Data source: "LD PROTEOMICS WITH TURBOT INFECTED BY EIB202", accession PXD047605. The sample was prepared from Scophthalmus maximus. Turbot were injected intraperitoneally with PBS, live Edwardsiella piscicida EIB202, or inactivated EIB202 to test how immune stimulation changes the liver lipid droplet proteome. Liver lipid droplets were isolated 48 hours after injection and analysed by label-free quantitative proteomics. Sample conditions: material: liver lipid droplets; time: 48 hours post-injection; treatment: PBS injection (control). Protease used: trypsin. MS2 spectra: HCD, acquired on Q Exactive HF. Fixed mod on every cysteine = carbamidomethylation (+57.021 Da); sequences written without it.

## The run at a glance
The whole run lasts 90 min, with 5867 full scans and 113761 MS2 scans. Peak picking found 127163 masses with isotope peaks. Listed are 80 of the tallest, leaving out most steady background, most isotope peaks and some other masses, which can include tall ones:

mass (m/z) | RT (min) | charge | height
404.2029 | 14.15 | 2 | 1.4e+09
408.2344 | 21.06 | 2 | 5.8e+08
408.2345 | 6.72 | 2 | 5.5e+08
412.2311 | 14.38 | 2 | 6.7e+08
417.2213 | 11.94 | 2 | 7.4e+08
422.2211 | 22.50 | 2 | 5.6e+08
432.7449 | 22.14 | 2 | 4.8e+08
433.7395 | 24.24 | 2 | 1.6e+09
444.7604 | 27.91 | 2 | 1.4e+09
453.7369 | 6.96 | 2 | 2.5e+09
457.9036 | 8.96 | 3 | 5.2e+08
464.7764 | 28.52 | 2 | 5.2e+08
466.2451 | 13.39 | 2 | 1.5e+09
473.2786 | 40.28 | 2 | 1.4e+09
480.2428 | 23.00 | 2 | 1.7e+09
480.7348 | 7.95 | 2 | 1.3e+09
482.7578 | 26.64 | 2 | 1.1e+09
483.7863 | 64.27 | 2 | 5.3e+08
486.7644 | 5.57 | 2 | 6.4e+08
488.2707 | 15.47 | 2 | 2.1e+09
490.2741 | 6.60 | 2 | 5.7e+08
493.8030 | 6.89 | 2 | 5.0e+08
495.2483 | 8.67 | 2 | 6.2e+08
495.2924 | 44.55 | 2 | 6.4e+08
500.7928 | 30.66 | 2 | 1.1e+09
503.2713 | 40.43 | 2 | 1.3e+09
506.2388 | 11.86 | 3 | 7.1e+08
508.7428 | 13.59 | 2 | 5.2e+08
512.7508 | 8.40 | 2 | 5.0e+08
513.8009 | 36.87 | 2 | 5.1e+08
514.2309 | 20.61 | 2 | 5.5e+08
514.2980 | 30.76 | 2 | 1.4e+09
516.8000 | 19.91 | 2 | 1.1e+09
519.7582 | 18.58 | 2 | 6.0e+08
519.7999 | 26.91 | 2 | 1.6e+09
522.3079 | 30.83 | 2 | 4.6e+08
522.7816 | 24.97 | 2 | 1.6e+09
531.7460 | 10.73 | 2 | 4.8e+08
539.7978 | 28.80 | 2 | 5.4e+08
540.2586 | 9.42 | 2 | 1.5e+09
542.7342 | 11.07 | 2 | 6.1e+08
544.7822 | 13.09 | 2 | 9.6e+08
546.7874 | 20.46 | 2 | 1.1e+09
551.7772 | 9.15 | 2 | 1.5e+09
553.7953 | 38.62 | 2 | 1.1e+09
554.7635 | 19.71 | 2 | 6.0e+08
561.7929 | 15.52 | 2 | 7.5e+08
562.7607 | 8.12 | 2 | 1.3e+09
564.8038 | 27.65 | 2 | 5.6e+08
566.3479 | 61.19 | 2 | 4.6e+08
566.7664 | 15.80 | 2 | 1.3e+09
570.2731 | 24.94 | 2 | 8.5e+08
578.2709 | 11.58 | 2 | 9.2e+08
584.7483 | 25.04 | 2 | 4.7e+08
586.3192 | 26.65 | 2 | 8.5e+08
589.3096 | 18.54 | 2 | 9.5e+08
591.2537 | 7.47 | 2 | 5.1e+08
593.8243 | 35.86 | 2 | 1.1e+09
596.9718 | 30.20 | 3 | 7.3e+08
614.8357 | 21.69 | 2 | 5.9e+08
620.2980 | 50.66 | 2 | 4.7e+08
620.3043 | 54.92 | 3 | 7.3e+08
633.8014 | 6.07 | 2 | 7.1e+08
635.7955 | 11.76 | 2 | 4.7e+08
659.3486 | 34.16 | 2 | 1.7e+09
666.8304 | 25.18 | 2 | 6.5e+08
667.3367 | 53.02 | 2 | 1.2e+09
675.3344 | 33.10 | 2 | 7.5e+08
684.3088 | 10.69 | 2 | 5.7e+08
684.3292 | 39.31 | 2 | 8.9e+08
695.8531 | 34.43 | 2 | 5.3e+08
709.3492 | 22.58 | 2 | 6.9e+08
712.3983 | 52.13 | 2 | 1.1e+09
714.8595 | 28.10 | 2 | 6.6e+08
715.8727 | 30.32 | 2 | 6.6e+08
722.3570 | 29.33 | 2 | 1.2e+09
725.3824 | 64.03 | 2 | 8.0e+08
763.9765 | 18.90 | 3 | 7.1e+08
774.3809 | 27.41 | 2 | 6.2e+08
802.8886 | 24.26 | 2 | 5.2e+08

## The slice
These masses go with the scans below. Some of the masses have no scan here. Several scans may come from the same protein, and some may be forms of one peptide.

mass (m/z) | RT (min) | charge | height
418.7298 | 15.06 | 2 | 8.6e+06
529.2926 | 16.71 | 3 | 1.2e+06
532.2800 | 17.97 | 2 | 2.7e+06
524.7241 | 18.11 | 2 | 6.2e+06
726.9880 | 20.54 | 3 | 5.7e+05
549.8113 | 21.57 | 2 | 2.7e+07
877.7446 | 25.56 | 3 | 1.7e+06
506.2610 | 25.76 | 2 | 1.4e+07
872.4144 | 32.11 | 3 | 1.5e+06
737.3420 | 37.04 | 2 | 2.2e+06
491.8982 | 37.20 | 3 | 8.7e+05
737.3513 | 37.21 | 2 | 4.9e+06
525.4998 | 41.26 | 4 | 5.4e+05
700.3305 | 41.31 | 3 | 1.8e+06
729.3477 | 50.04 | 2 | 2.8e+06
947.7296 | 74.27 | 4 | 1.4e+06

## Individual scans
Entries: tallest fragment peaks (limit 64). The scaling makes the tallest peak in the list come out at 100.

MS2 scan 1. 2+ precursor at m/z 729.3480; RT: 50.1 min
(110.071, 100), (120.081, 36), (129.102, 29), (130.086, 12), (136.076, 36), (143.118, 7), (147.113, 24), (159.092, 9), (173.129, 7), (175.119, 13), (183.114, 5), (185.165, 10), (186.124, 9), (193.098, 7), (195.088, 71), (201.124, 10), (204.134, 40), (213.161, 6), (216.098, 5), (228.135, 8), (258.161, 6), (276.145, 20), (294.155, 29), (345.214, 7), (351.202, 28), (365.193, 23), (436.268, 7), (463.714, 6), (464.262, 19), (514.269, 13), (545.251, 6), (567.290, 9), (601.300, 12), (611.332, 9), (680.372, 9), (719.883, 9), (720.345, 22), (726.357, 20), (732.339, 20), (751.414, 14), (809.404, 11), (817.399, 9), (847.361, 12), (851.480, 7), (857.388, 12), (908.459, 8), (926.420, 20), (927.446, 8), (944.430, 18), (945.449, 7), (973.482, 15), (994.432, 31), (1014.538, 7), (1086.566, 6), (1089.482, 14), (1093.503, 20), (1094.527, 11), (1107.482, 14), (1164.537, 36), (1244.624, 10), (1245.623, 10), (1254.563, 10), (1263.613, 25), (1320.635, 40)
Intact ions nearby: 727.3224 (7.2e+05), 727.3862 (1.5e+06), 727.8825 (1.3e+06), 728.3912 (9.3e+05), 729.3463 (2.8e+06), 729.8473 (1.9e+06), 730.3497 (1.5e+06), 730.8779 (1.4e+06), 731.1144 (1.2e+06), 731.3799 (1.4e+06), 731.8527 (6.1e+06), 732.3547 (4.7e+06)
Proposed peptide: HGVAVFDMSYFGK - very strong
Source protein: Sarcosine dehydrogenase, mitochondrial (SMAX5B_003545, A0A2U9CF63)
Ions assigned:
110.071  imm. H
120.081  imm. F
129.102  y1-H2O
130.086  y1-NH3
136.076  imm. Y
147.113  y1
186.124  y2-H2O
195.088  b2
204.134  y2
228.135  GVA internal
276.145  b3-H2O
294.155  b3
351.202  y3
365.193  b4
436.268  a5
463.714  b9-H2O 2+
464.262  b5
514.269  y4
545.251  b10-H2O 2+
601.300  y5
611.332  b6
720.345  prec-H2O 2+
726.357  b7
732.339  y6
847.361  y7
857.388  b8
926.420  b9-H2O
944.430  b9
994.432  y8
1089.482  b10-H2O
1093.503  y9
1107.482  b10
1164.537  y10
1254.563  b11
1263.613  y11
1320.635  y12

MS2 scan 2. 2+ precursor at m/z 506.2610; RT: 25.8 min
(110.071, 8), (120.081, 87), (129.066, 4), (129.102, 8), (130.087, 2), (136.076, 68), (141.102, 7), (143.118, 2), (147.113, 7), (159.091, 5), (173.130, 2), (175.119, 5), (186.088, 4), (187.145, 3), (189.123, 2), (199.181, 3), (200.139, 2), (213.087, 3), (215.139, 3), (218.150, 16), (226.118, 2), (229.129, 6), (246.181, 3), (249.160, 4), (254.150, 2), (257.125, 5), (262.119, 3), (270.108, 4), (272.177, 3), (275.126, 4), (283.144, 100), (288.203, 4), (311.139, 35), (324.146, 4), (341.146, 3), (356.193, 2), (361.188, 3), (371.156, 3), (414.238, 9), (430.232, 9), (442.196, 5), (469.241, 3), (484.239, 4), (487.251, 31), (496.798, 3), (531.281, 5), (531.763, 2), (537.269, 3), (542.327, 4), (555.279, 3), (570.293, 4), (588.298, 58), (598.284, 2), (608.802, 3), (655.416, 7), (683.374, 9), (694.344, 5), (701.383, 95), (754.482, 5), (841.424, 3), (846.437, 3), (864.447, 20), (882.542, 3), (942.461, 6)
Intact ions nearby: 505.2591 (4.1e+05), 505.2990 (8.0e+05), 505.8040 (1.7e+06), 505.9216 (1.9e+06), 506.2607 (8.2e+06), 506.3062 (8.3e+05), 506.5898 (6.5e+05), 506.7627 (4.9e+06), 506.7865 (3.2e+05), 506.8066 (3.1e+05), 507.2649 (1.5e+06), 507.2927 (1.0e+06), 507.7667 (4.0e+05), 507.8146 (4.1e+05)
Proposed peptide: FYLTGPDAK - very strong
Source protein: Sarcosine dehydrogenase, mitochondrial (SMAX5B_003545, A0A2U9CF63)
Ions assigned:
120.081  imm. F
129.102  y1-H2O
130.087  y1-NH3
136.076  imm. Y
147.113  y1
187.145  LT-CO internal
200.139  y2-H2O
213.087  PD internal
215.139  LT internal
218.150  y2
270.108  GPD internal
283.144  a2
311.139  b2
341.146  GPDA internal
371.156  TGPD internal
430.232  y4
469.241  y5-H2O
487.251  y5
570.293  y6-H2O
588.298  y6
683.374  y7-H2O
701.383  y7
846.437  y8-H2O
864.447  y8

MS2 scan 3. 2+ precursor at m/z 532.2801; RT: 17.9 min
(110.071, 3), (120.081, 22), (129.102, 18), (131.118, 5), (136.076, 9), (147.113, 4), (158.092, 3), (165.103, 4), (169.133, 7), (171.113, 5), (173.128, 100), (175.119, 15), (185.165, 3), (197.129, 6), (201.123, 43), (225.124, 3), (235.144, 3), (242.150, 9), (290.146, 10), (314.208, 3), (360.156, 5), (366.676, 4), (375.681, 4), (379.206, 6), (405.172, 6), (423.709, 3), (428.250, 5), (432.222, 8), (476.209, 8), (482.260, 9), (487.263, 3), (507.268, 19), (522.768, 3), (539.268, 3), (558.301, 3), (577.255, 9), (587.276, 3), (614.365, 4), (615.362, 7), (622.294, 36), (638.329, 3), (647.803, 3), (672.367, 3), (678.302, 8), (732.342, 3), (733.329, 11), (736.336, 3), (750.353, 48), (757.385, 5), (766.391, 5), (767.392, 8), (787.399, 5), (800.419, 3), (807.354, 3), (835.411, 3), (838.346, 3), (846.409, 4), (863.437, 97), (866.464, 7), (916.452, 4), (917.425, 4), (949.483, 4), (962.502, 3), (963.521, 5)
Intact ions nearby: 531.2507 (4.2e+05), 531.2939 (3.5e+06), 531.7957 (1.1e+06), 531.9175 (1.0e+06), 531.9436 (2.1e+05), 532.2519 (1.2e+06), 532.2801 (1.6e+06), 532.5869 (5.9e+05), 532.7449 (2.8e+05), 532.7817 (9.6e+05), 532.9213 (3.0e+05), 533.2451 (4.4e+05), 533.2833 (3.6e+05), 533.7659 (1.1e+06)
Proposed peptide: TVLQDQGFR - very strong
Source protein: Sarcosine dehydrogenase, mitochondrial (SMAX5B_003545, A0A2U9CF63)
Ions assigned:
120.081  imm. F
158.092  y1-NH3
173.128  a2
175.119  y1
201.123  b2
242.150  LQ internal
314.208  b3
366.676  y6-H2O 2+
375.681  y6 2+
379.206  y3
423.709  y7-NH3 2+
432.222  y7 2+
507.268  y4
622.294  y5
732.342  y6-H2O
733.329  y6-NH3
750.353  y6
846.409  y7-NH3
863.437  y7
962.502  y8

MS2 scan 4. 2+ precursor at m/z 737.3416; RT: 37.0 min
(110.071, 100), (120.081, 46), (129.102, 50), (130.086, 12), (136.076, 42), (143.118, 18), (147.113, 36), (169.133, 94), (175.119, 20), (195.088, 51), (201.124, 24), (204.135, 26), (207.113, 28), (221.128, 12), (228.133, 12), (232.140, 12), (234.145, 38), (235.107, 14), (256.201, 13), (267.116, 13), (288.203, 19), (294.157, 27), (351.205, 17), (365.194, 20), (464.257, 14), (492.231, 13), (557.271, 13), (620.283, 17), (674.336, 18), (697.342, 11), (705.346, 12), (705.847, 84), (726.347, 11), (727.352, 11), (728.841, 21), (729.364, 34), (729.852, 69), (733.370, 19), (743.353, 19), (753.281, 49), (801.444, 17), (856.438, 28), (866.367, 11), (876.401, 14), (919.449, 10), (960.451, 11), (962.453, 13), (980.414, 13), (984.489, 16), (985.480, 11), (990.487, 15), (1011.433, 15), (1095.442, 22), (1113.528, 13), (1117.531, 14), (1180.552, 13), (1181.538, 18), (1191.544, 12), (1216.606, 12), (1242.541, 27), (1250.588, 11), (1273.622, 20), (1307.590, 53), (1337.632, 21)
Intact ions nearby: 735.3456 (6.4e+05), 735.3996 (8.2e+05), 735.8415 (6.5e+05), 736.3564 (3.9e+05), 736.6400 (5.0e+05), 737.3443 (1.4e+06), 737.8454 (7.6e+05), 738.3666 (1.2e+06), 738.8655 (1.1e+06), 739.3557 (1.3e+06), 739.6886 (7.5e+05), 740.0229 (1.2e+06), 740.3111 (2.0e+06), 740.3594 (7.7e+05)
Relative to scan 1, this peptide measures about 15.99 Da heavier. Shared peaks include that scan's b2, b3, b4, b5, y1, y2 and y3.
Proposed peptide: HGVAVFDM[Oxidation]SYFGK - strong
Source protein: Sarcosine dehydrogenase, mitochondrial (SMAX5B_003545, A0A2U9CF63)
Ions assigned:
110.071  imm. H
120.081  imm. F
129.102  y1-H2O
130.086  y1-NH3
136.076  imm. Y
147.113  y1
195.088  b2
204.135  y2
228.133  GVA internal
294.157  b3
351.205  y3
365.194  b4
464.257  b5
705.346  prec-CH4SO 2+
728.841  prec-NH3 2+

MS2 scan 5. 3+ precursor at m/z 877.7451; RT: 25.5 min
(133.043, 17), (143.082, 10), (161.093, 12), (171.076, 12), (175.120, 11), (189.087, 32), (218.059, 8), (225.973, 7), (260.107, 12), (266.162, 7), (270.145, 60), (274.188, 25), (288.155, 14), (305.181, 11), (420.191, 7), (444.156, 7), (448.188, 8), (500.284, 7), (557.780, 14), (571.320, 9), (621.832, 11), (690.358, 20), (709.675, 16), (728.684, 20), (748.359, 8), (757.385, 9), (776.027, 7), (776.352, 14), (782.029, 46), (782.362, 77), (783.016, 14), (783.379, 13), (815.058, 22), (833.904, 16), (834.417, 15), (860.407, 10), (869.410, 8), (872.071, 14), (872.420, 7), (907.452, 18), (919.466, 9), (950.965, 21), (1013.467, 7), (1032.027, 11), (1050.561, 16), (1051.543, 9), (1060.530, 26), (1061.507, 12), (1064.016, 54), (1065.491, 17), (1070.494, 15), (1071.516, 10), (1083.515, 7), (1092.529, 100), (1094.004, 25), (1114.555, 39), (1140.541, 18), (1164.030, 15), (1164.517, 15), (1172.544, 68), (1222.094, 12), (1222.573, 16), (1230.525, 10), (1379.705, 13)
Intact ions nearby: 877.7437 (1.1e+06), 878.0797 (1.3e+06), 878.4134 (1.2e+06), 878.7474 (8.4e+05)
Proposed peptide: STVCGPESFTADHKPLM[Oxidation]GEAPEVR - very strong
Source protein: Sarcosine dehydrogenase, mitochondrial (SMAX5B_003545, A0A2U9CF63)
Ions assigned:
133.043  imm. C(cam)
161.093  a2
171.076  b2-H2O
175.120  y1
189.087  b2
218.059  CG internal
260.107  VC internal
266.162  HK internal
270.145  b3-H2O
274.188  y2
288.155  b3
420.191  a4
444.156  CGPE internal
448.188  b4
500.284  y4
557.780  y10 2+
571.320  y5
621.832  y11 2+
690.358  y12 2+
757.385  y7
782.029  y21 3+
782.362  y21 3+ isotope
833.904  y15 2+
872.071  prec-NH3 3+
907.452  y16 2+
950.965  y17 2+
1050.561  y10-CH4SO
1060.530  y20-CH4SO 2+
1064.016  y19 2+
1083.515  y20-H2O 2+
1092.529  y20 2+
1114.555  y10
1140.541  y21-CH4SO 2+
1164.030  y21-NH3 2+
1172.544  y21 2+
1379.705  y12

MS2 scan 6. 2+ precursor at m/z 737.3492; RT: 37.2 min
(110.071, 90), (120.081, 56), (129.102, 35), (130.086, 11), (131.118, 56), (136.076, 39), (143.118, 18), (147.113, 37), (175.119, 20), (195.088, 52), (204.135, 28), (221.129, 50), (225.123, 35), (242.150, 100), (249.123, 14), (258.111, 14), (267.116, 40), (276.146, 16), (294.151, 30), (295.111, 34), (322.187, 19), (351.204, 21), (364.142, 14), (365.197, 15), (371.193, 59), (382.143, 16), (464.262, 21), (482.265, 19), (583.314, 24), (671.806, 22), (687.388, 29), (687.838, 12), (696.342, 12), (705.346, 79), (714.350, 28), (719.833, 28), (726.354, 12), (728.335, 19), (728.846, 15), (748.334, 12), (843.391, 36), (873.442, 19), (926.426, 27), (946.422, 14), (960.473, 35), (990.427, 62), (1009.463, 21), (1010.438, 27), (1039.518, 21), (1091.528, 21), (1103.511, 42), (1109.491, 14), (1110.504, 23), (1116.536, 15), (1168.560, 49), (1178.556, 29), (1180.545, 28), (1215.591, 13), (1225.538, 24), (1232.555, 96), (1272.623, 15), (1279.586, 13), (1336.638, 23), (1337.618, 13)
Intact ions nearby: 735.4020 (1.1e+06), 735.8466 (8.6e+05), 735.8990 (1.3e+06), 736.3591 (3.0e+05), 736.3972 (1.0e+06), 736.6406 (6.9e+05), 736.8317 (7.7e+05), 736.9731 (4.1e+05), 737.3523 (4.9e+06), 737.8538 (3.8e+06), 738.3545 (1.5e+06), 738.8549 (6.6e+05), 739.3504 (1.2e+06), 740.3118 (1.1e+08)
The same precursor as scan 4 and at about the same time. Recurring here: that scan's b2, b3, b4, b5, y1, y2 and y3.
Proposed peptide: HGVAVFDM[Oxidation]SYFGK - very strong
Source protein: Sarcosine dehydrogenase, mitochondrial (SMAX5B_003545, A0A2U9CF63)
Ions assigned:
110.071  imm. H
120.081  imm. F
129.102  y1-H2O
130.086  y1-NH3
136.076  imm. Y
147.113  y1
195.088  b2
204.135  y2
276.146  b3-H2O
294.151  b3
351.204  y3
365.197  b4
464.262  b5
705.346  prec-CH4SO 2+
726.354  b7
728.335  prec-H2O 2+
728.846  prec-NH3 2+
748.334  y6
1010.438  y8
1109.491  y9
1116.536  y10-CH4SO
1180.545  y10
1272.623  y12-CH4SO
1279.586  y11
1336.638  y12
Looks chimeric with: LQEIM[Oxidation]EMTSTFK (2+), giving b2 242.150, b3 371.193, y4 482.265, y6 714.350, y7 843.391, y8 990.427, y9 1103.511, y10 1232.555

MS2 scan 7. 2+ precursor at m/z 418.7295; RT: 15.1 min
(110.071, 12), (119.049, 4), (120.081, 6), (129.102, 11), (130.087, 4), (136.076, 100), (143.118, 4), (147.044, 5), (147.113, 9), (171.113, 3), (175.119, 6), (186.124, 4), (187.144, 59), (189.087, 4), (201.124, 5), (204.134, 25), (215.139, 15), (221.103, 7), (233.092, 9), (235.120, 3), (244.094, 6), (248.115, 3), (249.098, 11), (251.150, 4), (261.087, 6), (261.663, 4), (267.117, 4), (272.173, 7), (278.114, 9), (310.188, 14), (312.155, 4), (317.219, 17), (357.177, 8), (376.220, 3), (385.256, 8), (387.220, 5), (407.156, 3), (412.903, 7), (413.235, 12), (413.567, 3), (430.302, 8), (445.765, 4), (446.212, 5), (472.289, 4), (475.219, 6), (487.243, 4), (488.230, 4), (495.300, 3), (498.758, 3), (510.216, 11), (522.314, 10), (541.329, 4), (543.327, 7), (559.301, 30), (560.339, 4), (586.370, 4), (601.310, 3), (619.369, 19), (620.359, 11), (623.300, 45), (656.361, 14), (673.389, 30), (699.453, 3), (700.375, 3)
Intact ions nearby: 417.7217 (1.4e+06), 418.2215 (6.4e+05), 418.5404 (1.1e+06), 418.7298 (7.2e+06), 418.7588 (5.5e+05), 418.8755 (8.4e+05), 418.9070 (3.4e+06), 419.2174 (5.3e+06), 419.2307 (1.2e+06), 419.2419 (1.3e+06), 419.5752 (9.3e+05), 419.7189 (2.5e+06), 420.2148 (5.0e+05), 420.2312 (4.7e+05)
Proposed peptide: YNELLGK - very strong
Source protein: Sarcosine dehydrogenase, mitochondrial (SMAX5B_003545, A0A2U9CF63)
Ions assigned:
129.102  y1-H2O
130.087  y1-NH3
136.076  imm. Y
147.113  y1
186.124  y2-H2O
204.134  y2
261.087  b2-NH3
278.114  b2
317.219  y3
357.177  NEL internal
407.156  b3
430.302  y4
541.329  y5-H2O
656.361  y6-NH3
673.389  y6

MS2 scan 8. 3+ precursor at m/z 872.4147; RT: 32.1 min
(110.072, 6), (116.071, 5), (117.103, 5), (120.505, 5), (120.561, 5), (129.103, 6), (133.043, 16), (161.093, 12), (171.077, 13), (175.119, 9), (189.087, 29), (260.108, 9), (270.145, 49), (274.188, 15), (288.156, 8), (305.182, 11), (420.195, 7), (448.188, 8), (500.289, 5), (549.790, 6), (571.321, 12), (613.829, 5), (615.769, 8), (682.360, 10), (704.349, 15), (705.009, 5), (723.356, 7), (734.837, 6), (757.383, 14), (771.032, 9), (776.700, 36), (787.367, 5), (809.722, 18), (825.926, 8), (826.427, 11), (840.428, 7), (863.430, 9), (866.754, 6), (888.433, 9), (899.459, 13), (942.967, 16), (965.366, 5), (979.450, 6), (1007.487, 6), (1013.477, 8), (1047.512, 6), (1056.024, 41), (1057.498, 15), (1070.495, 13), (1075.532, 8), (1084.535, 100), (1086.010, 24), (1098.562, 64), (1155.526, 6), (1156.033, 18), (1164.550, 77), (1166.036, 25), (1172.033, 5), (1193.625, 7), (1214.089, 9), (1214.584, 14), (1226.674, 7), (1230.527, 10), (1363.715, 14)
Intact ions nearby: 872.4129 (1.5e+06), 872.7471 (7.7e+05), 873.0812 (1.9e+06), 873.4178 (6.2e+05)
Against scan 5, this peptide measures about 15.99 Da lighter. Recurring here: scan 5's b2, b3, b4, y1, y2, y4, y5 and y7. Moved by the same mass, divided by the ion's charge: that scan's y10 to 1098.562, y10 2+ to 549.790, y11 2+ to 613.829, y12 to 1363.715, y12 2+ to 682.360.
Proposed peptide: STVCGPESFTADHKPLMGEAPEVR - very strong
Source protein: Sarcosine dehydrogenase, mitochondrial (SMAX5B_003545, A0A2U9CF63)
Ions assigned:
110.072  imm. H
133.043  imm. C(cam)
161.093  a2
171.077  b2-H2O
175.119  y1
189.087  b2
260.108  VC internal
270.145  b3-H2O
274.188  y2
288.156  b3
420.195  a4
448.188  b4
500.289  y4
549.790  y10 2+
571.321  y5
613.829  y11 2+
682.360  y12 2+
757.383  y7
776.700  y21 3+
809.722  y22 3+
825.926  y15 2+
826.427  y15 2+ isotope
866.754  prec-NH3 3+
888.433  y8
899.459  y16 2+
942.967  y17 2+
1007.487  y18 2+
1047.512  y19-NH3 2+
1056.024  y19 2+
1075.532  y20-H2O 2+
1084.535  y20 2+
1098.562  y10
1155.526  y21-H2O 2+
1156.033  y21-NH3 2+
1164.550  y21 2+
1214.089  y22 2+
1214.584  y22 2+ isotope
1226.674  y11
1363.715  y12

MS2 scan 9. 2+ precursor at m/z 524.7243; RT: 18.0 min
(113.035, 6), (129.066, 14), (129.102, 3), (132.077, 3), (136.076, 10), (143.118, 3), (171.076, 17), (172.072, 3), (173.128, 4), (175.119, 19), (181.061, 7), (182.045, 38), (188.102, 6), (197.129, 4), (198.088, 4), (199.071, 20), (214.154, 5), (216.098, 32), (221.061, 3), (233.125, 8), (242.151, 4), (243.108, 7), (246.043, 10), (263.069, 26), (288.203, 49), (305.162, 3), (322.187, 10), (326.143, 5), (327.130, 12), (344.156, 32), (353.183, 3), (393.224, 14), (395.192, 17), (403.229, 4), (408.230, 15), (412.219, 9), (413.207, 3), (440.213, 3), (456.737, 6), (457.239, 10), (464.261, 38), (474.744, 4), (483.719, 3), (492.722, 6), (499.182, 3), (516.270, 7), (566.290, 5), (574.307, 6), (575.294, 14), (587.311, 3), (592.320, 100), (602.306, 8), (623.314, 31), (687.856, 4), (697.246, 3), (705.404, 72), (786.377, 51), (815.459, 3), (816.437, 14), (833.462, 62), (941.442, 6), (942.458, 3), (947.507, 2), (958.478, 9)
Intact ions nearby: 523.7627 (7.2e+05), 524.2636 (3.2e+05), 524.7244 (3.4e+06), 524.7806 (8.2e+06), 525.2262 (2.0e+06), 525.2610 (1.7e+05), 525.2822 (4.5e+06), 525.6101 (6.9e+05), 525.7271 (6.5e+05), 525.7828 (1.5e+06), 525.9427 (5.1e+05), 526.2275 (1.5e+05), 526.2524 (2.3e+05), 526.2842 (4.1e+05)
Proposed peptide: DM[Oxidation]YGYDIR - very strong
Source protein: Sarcosine dehydrogenase, mitochondrial (SMAX5B_003545, A0A2U9CF63)
Ions assigned:
136.076  imm. Y
175.119  y1
199.071  b2-CH4SO
263.069  b2
288.203  y2
403.229  y3
492.722  prec-CH4SO 2+
499.182  YGYD internal
566.290  y4
623.314  y5
697.246  b6-CH4SO
786.377  y6

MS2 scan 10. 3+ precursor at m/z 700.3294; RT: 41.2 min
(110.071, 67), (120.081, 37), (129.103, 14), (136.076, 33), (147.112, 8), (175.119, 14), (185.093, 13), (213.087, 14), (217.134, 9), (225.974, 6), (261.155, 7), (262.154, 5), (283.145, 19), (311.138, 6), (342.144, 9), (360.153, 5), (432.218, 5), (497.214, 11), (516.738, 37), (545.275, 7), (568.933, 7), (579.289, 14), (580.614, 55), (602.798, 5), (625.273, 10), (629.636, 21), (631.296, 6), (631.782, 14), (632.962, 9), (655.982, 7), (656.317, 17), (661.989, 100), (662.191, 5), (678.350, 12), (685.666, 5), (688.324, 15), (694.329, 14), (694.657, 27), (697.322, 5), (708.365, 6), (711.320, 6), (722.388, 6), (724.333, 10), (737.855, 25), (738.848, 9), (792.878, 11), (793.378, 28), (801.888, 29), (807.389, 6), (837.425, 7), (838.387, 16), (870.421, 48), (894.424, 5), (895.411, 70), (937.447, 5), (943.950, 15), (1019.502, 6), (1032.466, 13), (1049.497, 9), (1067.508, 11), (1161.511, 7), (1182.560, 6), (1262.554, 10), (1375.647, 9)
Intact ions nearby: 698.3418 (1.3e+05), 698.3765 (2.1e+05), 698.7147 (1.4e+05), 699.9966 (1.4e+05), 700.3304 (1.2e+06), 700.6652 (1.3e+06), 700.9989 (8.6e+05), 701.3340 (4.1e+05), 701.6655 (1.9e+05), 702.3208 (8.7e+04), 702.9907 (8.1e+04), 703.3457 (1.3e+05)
Proposed peptide: DPFHQVLTEHGCVFQER - very strong
Source protein: Sarcosine dehydrogenase, mitochondrial (SMAX5B_003545, A0A2U9CF63)
Ions assigned:
110.071  imm. H
120.081  imm. F
175.119  y1
185.093  a2
213.087  b2
342.144  b3-H2O
360.153  b3
432.218  y3
497.214  b4
516.738  y8 2+
579.289  y4
580.614  y14 3+
602.798  b10 2+
625.273  b5
629.636  y15 3+
631.296  b11 2+
631.782  y10 2+
661.989  y16 3+
678.350  y5
688.324  y11 2+
694.329  prec-H2O 3+
694.657  prec-NH3 3+
711.320  b12 2+
724.333  b6
737.855  y12 2+
792.878  y13-H2O 2+
793.378  y13-NH3 2+
801.888  y13 2+
837.425  b7
838.387  y6
870.421  y14 2+
895.411  y7
943.950  y15 2+
1032.466  y8
1049.497  b9-H2O
1067.508  b9
1161.511  y9
1262.554  y10
1375.647  y11

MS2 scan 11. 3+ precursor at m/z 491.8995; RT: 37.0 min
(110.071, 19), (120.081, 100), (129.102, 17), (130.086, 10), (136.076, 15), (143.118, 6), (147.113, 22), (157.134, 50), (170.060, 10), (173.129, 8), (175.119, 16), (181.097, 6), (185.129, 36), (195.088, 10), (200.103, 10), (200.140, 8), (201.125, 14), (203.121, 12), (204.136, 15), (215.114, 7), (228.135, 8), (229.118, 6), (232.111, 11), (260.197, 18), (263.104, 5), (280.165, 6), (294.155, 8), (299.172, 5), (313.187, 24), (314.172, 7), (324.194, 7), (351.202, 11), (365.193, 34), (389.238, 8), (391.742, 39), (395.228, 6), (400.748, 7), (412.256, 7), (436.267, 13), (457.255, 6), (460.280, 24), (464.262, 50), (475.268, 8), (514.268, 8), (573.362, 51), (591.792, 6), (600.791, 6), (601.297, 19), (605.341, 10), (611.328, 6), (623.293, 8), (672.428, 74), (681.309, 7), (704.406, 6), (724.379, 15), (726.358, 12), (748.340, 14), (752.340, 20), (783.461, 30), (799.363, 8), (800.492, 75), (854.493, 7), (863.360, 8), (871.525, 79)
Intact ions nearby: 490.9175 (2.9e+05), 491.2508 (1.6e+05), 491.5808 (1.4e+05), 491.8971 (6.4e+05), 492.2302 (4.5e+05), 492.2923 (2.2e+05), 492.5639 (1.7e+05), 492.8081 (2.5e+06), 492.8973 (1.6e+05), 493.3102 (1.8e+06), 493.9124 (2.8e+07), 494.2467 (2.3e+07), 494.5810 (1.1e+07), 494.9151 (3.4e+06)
The same neutral mass as scan 6, in a different charge state and at about the same time. The peaks in common include that scan's b3, b4, b5, b7, y1, y2, y3 and y6.
Proposed peptide: HGVAVFDM[Oxidation]SYFGK - very strong
Source protein: Sarcosine dehydrogenase, mitochondrial (SMAX5B_003545, A0A2U9CF63)
Ions assigned:
110.071  imm. H
120.081  imm. F
129.102  y1-H2O
130.086  y1-NH3
136.076  imm. Y
147.113  y1
195.088  b2
204.136  y2
228.135  GVA internal
294.155  b3
351.202  y3
365.193  b4
436.267  a5
464.262  b5
514.268  y4
601.297  y5
611.328  b6
726.358  b7
748.340  y6
799.363  y7-CH4SO
863.360  y7

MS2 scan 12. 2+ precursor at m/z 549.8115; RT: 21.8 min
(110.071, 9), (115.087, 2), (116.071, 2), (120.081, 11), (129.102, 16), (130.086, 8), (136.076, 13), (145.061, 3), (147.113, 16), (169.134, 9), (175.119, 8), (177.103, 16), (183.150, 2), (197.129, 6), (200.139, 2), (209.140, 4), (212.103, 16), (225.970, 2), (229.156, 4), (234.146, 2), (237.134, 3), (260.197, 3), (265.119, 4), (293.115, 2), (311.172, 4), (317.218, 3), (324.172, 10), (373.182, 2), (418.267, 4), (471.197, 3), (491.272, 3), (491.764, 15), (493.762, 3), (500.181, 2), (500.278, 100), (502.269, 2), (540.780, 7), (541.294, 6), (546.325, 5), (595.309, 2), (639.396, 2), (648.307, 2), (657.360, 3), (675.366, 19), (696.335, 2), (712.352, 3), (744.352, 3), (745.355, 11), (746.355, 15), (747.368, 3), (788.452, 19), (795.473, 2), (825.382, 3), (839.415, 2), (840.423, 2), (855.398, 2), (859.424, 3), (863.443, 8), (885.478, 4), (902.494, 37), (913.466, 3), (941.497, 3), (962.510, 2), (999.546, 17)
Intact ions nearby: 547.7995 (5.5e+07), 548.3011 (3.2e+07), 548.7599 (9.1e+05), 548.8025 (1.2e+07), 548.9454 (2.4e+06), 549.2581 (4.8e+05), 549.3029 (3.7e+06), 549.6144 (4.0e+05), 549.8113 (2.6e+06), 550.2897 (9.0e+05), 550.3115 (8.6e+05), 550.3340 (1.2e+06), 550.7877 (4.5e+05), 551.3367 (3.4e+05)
Proposed peptide: VPNLEQTGIK - very strong
Source protein: Sarcosine dehydrogenase, mitochondrial (SMAX5B_003545, A0A2U9CF63)
Ions assigned:
129.102  y1-H2O
130.086  y1-NH3
147.113  y1
169.134  a2
197.129  b2
212.103  PN internal
260.197  y2
311.172  b3
317.218  y3
418.267  y4
491.272  y9-H2O 2+
491.764  y9-NH3 2+
500.278  y9 2+
541.294  prec-NH3 2+
546.325  y5
657.360  y6-H2O
675.366  y6
788.452  y7
902.494  y8
999.546  y9

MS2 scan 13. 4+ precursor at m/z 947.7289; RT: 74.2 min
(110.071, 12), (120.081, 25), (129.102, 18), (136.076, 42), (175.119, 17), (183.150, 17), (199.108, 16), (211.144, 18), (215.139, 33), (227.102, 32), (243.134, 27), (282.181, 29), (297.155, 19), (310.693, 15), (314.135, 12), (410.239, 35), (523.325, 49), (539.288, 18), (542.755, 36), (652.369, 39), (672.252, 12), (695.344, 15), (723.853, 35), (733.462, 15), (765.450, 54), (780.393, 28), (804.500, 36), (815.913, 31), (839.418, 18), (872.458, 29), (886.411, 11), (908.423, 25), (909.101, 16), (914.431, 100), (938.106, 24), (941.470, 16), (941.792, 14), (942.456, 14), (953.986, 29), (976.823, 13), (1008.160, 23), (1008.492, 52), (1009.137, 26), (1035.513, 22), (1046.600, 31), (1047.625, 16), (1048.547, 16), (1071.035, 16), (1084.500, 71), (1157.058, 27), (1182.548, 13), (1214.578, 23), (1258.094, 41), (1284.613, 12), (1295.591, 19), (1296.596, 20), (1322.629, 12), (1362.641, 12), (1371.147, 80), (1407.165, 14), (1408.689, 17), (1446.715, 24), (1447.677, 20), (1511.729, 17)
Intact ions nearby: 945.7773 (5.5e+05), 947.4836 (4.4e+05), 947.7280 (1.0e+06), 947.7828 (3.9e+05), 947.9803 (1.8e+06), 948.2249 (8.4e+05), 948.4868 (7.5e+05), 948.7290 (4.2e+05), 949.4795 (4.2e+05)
Proposed peptide: LEPGAAILPLAPESN[Deamidated]GDAYYLAIGGGVAEHNWNHIR as its M+1 isotope - strong
Source protein: Sarcosine dehydrogenase, mitochondrial (SMAX5B_003545, A0A2U9CF63)
Ions assigned:
110.071  imm. H
136.076  imm. Y
175.119  y1
183.150  LP-CO internal
199.108  EP-CO internal
211.144  LP internal
215.139  a2
227.102  EP internal
243.134  b2
282.181  PLA internal
297.155  PGAA internal
314.135  PES internal
410.239  PGAAI internal
523.325  PGAAIL internal
539.288  b6
652.369  b7
695.344  y12 2+
723.853  y13 2+
765.450  b8
780.393  y14 2+
815.913  y15 2+
839.418  y6
872.458  y16 2+
914.431  y25 3+
938.106  y26 3+
953.986  y17 2+
1008.160  y28 3+
1008.492  y28 3+ isotope
1035.513  y18 2+
1071.035  y19 2+
1157.058  y21 2+
1214.578  y22 2+
1258.094  y23 2+
1322.629  y24 2+
1362.641  y25-NH3 2+
1371.147  y25 2+
1446.715  y13
1511.729  y28 2+

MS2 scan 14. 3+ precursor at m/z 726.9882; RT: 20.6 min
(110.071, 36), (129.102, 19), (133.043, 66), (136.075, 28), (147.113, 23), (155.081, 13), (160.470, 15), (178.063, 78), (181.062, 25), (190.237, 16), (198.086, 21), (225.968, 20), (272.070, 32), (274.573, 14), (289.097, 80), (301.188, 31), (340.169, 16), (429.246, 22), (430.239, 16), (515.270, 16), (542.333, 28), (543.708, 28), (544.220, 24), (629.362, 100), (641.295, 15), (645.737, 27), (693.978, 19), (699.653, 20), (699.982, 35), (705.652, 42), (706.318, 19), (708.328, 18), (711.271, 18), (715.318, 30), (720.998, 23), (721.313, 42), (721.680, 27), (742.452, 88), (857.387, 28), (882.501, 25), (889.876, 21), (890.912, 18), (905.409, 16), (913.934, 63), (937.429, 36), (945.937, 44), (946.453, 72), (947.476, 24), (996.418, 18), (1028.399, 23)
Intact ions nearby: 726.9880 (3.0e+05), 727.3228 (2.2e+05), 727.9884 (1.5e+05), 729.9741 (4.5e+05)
Proposed peptide: CQLTDHSEDM[Oxidation]GM[Oxidation]ISIQGPK - very strong
Source protein: Sarcosine dehydrogenase, mitochondrial (SMAX5B_003545, A0A2U9CF63)
Ions assigned:
110.071  imm. H
129.102  y1-H2O
133.043  a1
147.113  y1
155.081  GP internal
272.070  b2-NH3
289.097  b2
301.188  y3
429.246  y4
542.333  y5
543.708  b9 2+
629.362  y6
645.737  b11 2+
705.652  prec-CH4SO 3+
720.998  prec-H2O 3+
721.313  prec-NH3 3+
742.452  y7
882.501  y9-CH4SO
913.934  y17-CH4SO 2+
937.429  y17-NH3 2+
945.937  y17 2+

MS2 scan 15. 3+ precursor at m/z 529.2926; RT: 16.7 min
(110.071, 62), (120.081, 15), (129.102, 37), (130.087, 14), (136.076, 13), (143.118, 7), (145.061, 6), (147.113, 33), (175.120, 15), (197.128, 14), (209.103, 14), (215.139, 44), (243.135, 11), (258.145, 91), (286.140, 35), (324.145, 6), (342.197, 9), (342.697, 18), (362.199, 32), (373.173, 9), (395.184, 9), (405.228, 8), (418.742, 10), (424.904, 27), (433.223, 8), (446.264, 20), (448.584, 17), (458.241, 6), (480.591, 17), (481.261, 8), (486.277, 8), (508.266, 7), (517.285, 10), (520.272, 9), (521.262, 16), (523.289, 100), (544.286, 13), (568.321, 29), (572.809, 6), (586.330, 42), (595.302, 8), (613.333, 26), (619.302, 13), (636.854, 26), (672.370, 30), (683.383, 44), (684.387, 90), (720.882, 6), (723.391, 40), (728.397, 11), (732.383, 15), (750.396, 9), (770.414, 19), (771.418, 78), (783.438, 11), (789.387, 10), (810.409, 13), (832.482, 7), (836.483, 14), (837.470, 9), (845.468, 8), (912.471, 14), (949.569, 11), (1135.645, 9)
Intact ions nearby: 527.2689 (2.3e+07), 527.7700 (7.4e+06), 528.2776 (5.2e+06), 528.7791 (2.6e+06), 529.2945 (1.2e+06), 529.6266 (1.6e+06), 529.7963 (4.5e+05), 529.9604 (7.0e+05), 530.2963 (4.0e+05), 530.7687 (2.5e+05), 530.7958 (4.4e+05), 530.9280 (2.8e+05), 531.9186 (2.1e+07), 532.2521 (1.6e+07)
Proposed peptide: ELAHWIIHGRPEK - very strong
Source protein: Sarcosine dehydrogenase, mitochondrial (SMAX5B_003545, A0A2U9CF63)
Ions assigned:
110.071  imm. H
129.102  y1-H2O
130.087  y1-NH3
147.113  y1
209.103  AH internal
215.139  a2
243.135  b2
258.145  y2-H2O
324.145  HW internal
362.199  y6 2+
395.184  AHW internal
418.742  y7 2+
424.904  y10 3+
433.223  b4-H2O
448.584  y11 3+
486.277  y12 3+
508.266  LAHW internal
520.272  b9-H2O 2+
523.289  prec-H2O 3+
568.321  y9 2+
586.330  y5
619.302  b5-H2O
636.854  y10 2+
672.370  y11 2+
723.391  y6
732.383  b6-H2O
750.396  b6
836.483  y7
845.468  b7-H2O
949.569  y8
1135.645  y9

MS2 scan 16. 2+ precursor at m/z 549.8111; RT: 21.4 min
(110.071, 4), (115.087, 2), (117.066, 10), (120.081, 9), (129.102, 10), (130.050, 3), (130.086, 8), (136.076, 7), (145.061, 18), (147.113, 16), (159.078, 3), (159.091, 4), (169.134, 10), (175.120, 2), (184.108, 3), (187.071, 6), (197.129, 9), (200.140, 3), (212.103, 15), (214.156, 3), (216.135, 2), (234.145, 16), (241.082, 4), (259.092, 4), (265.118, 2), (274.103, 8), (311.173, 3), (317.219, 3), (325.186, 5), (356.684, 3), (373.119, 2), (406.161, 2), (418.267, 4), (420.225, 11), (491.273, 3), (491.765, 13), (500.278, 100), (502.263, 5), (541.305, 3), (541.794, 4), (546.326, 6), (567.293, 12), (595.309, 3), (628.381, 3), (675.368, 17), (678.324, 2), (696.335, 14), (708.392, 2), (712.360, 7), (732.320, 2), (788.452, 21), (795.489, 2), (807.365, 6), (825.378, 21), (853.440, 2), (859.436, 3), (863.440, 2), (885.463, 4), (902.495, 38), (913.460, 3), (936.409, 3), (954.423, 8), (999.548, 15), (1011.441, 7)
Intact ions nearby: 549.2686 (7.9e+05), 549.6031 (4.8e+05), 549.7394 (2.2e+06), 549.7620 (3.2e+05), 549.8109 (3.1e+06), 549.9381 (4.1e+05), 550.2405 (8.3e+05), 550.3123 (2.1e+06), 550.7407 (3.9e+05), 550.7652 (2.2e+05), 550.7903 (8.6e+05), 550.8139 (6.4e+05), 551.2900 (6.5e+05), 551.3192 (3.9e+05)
The same precursor as scan 12 and at about the same time. The peaks in common include scan 12's y3, y4, y5, y6, y7, y8, y9 and y9 2+.
Proposed peptide: VPNLEQTGIK - very strong
Source protein: Sarcosine dehydrogenase, mitochondrial (SMAX5B_003545, A0A2U9CF63)
Ions assigned:
129.102  y1-H2O
130.086  y1-NH3
147.113  y1
159.078  TG internal
169.134  a2
184.108  PN-CO internal
197.129  b2
212.103  PN internal
311.173  b3
317.219  y3
325.186  PNL internal
418.267  y4
491.273  y9-H2O 2+
491.765  y9-NH3 2+
500.278  y9 2+
546.326  y5
675.368  y6
788.452  y7
885.463  y8-NH3
902.495  y8
999.548  y9
Looks chimeric with: SGEEEFWSK (2+), giving b2 145.061, y2 234.145, b3 274.103, y3 420.225, y4 567.293, y5 696.335, y6 825.378, y7 954.423, y8 1011.441

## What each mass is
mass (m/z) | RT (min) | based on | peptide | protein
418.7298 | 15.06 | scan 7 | YNELLGK | Sarcosine dehydrogenase, mitochondrial (A0A2U9CF63)
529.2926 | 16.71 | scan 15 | ELAHWIIHGRPEK | Sarcosine dehydrogenase, mitochondrial (A0A2U9CF63)
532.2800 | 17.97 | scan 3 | TVLQDQGFR | Sarcosine dehydrogenase, mitochondrial (A0A2U9CF63)
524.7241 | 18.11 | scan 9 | DM[Oxidation]YGYDIR | Sarcosine dehydrogenase, mitochondrial (A0A2U9CF63)
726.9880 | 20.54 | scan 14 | CQLTDHSEDM[Oxidation]GM[Oxidation]ISIQGPK | Sarcosine dehydrogenase, mitochondrial (A0A2U9CF63)
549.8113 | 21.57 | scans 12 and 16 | VPNLEQTGIK | Sarcosine dehydrogenase, mitochondrial (A0A2U9CF63)
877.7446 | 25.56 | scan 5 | STVCGPESFTADHKPLM[Oxidation]GEAPEVR | Sarcosine dehydrogenase, mitochondrial (A0A2U9CF63)
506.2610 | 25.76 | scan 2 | FYLTGPDAK | Sarcosine dehydrogenase, mitochondrial (A0A2U9CF63)
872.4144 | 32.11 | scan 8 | STVCGPESFTADHKPLMGEAPEVR | Sarcosine dehydrogenase, mitochondrial (A0A2U9CF63)
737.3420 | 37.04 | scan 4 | HGVAVFDM[Oxidation]SYFGK | Sarcosine dehydrogenase, mitochondrial (A0A2U9CF63)
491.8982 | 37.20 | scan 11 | HGVAVFDM[Oxidation]SYFGK | Sarcosine dehydrogenase, mitochondrial (A0A2U9CF63)
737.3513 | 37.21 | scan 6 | HGVAVFDM[Oxidation]SYFGK | Sarcosine dehydrogenase, mitochondrial (A0A2U9CF63)
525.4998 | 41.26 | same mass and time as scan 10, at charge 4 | DPFHQVLTEHGCVFQER | Sarcosine dehydrogenase, mitochondrial (A0A2U9CF63)
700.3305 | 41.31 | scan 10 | DPFHQVLTEHGCVFQER | Sarcosine dehydrogenase, mitochondrial (A0A2U9CF63)
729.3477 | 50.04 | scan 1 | HGVAVFDMSYFGK | Sarcosine dehydrogenase, mitochondrial (A0A2U9CF63)
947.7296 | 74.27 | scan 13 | LEPGAAILPLAPESN[Deamidated]GDAYYLAIGGGVAEHNWNHIR as its M+1 isotope | Sarcosine dehydrogenase, mitochondrial (A0A2U9CF63)

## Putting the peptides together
- Scans 1, 2, 3, 4, 5, 6, 7, 8, 9, 10, 11, 12, 13, 14, 15 and 16: 11 peptides of Sarcosine dehydrogenase, mitochondrial (SMAX5B_003545, A0A2U9CF63). These scans cover residues 365-398, 420-440, 483-499, 535-541, 563-584 and 623-686 of its 916 residues.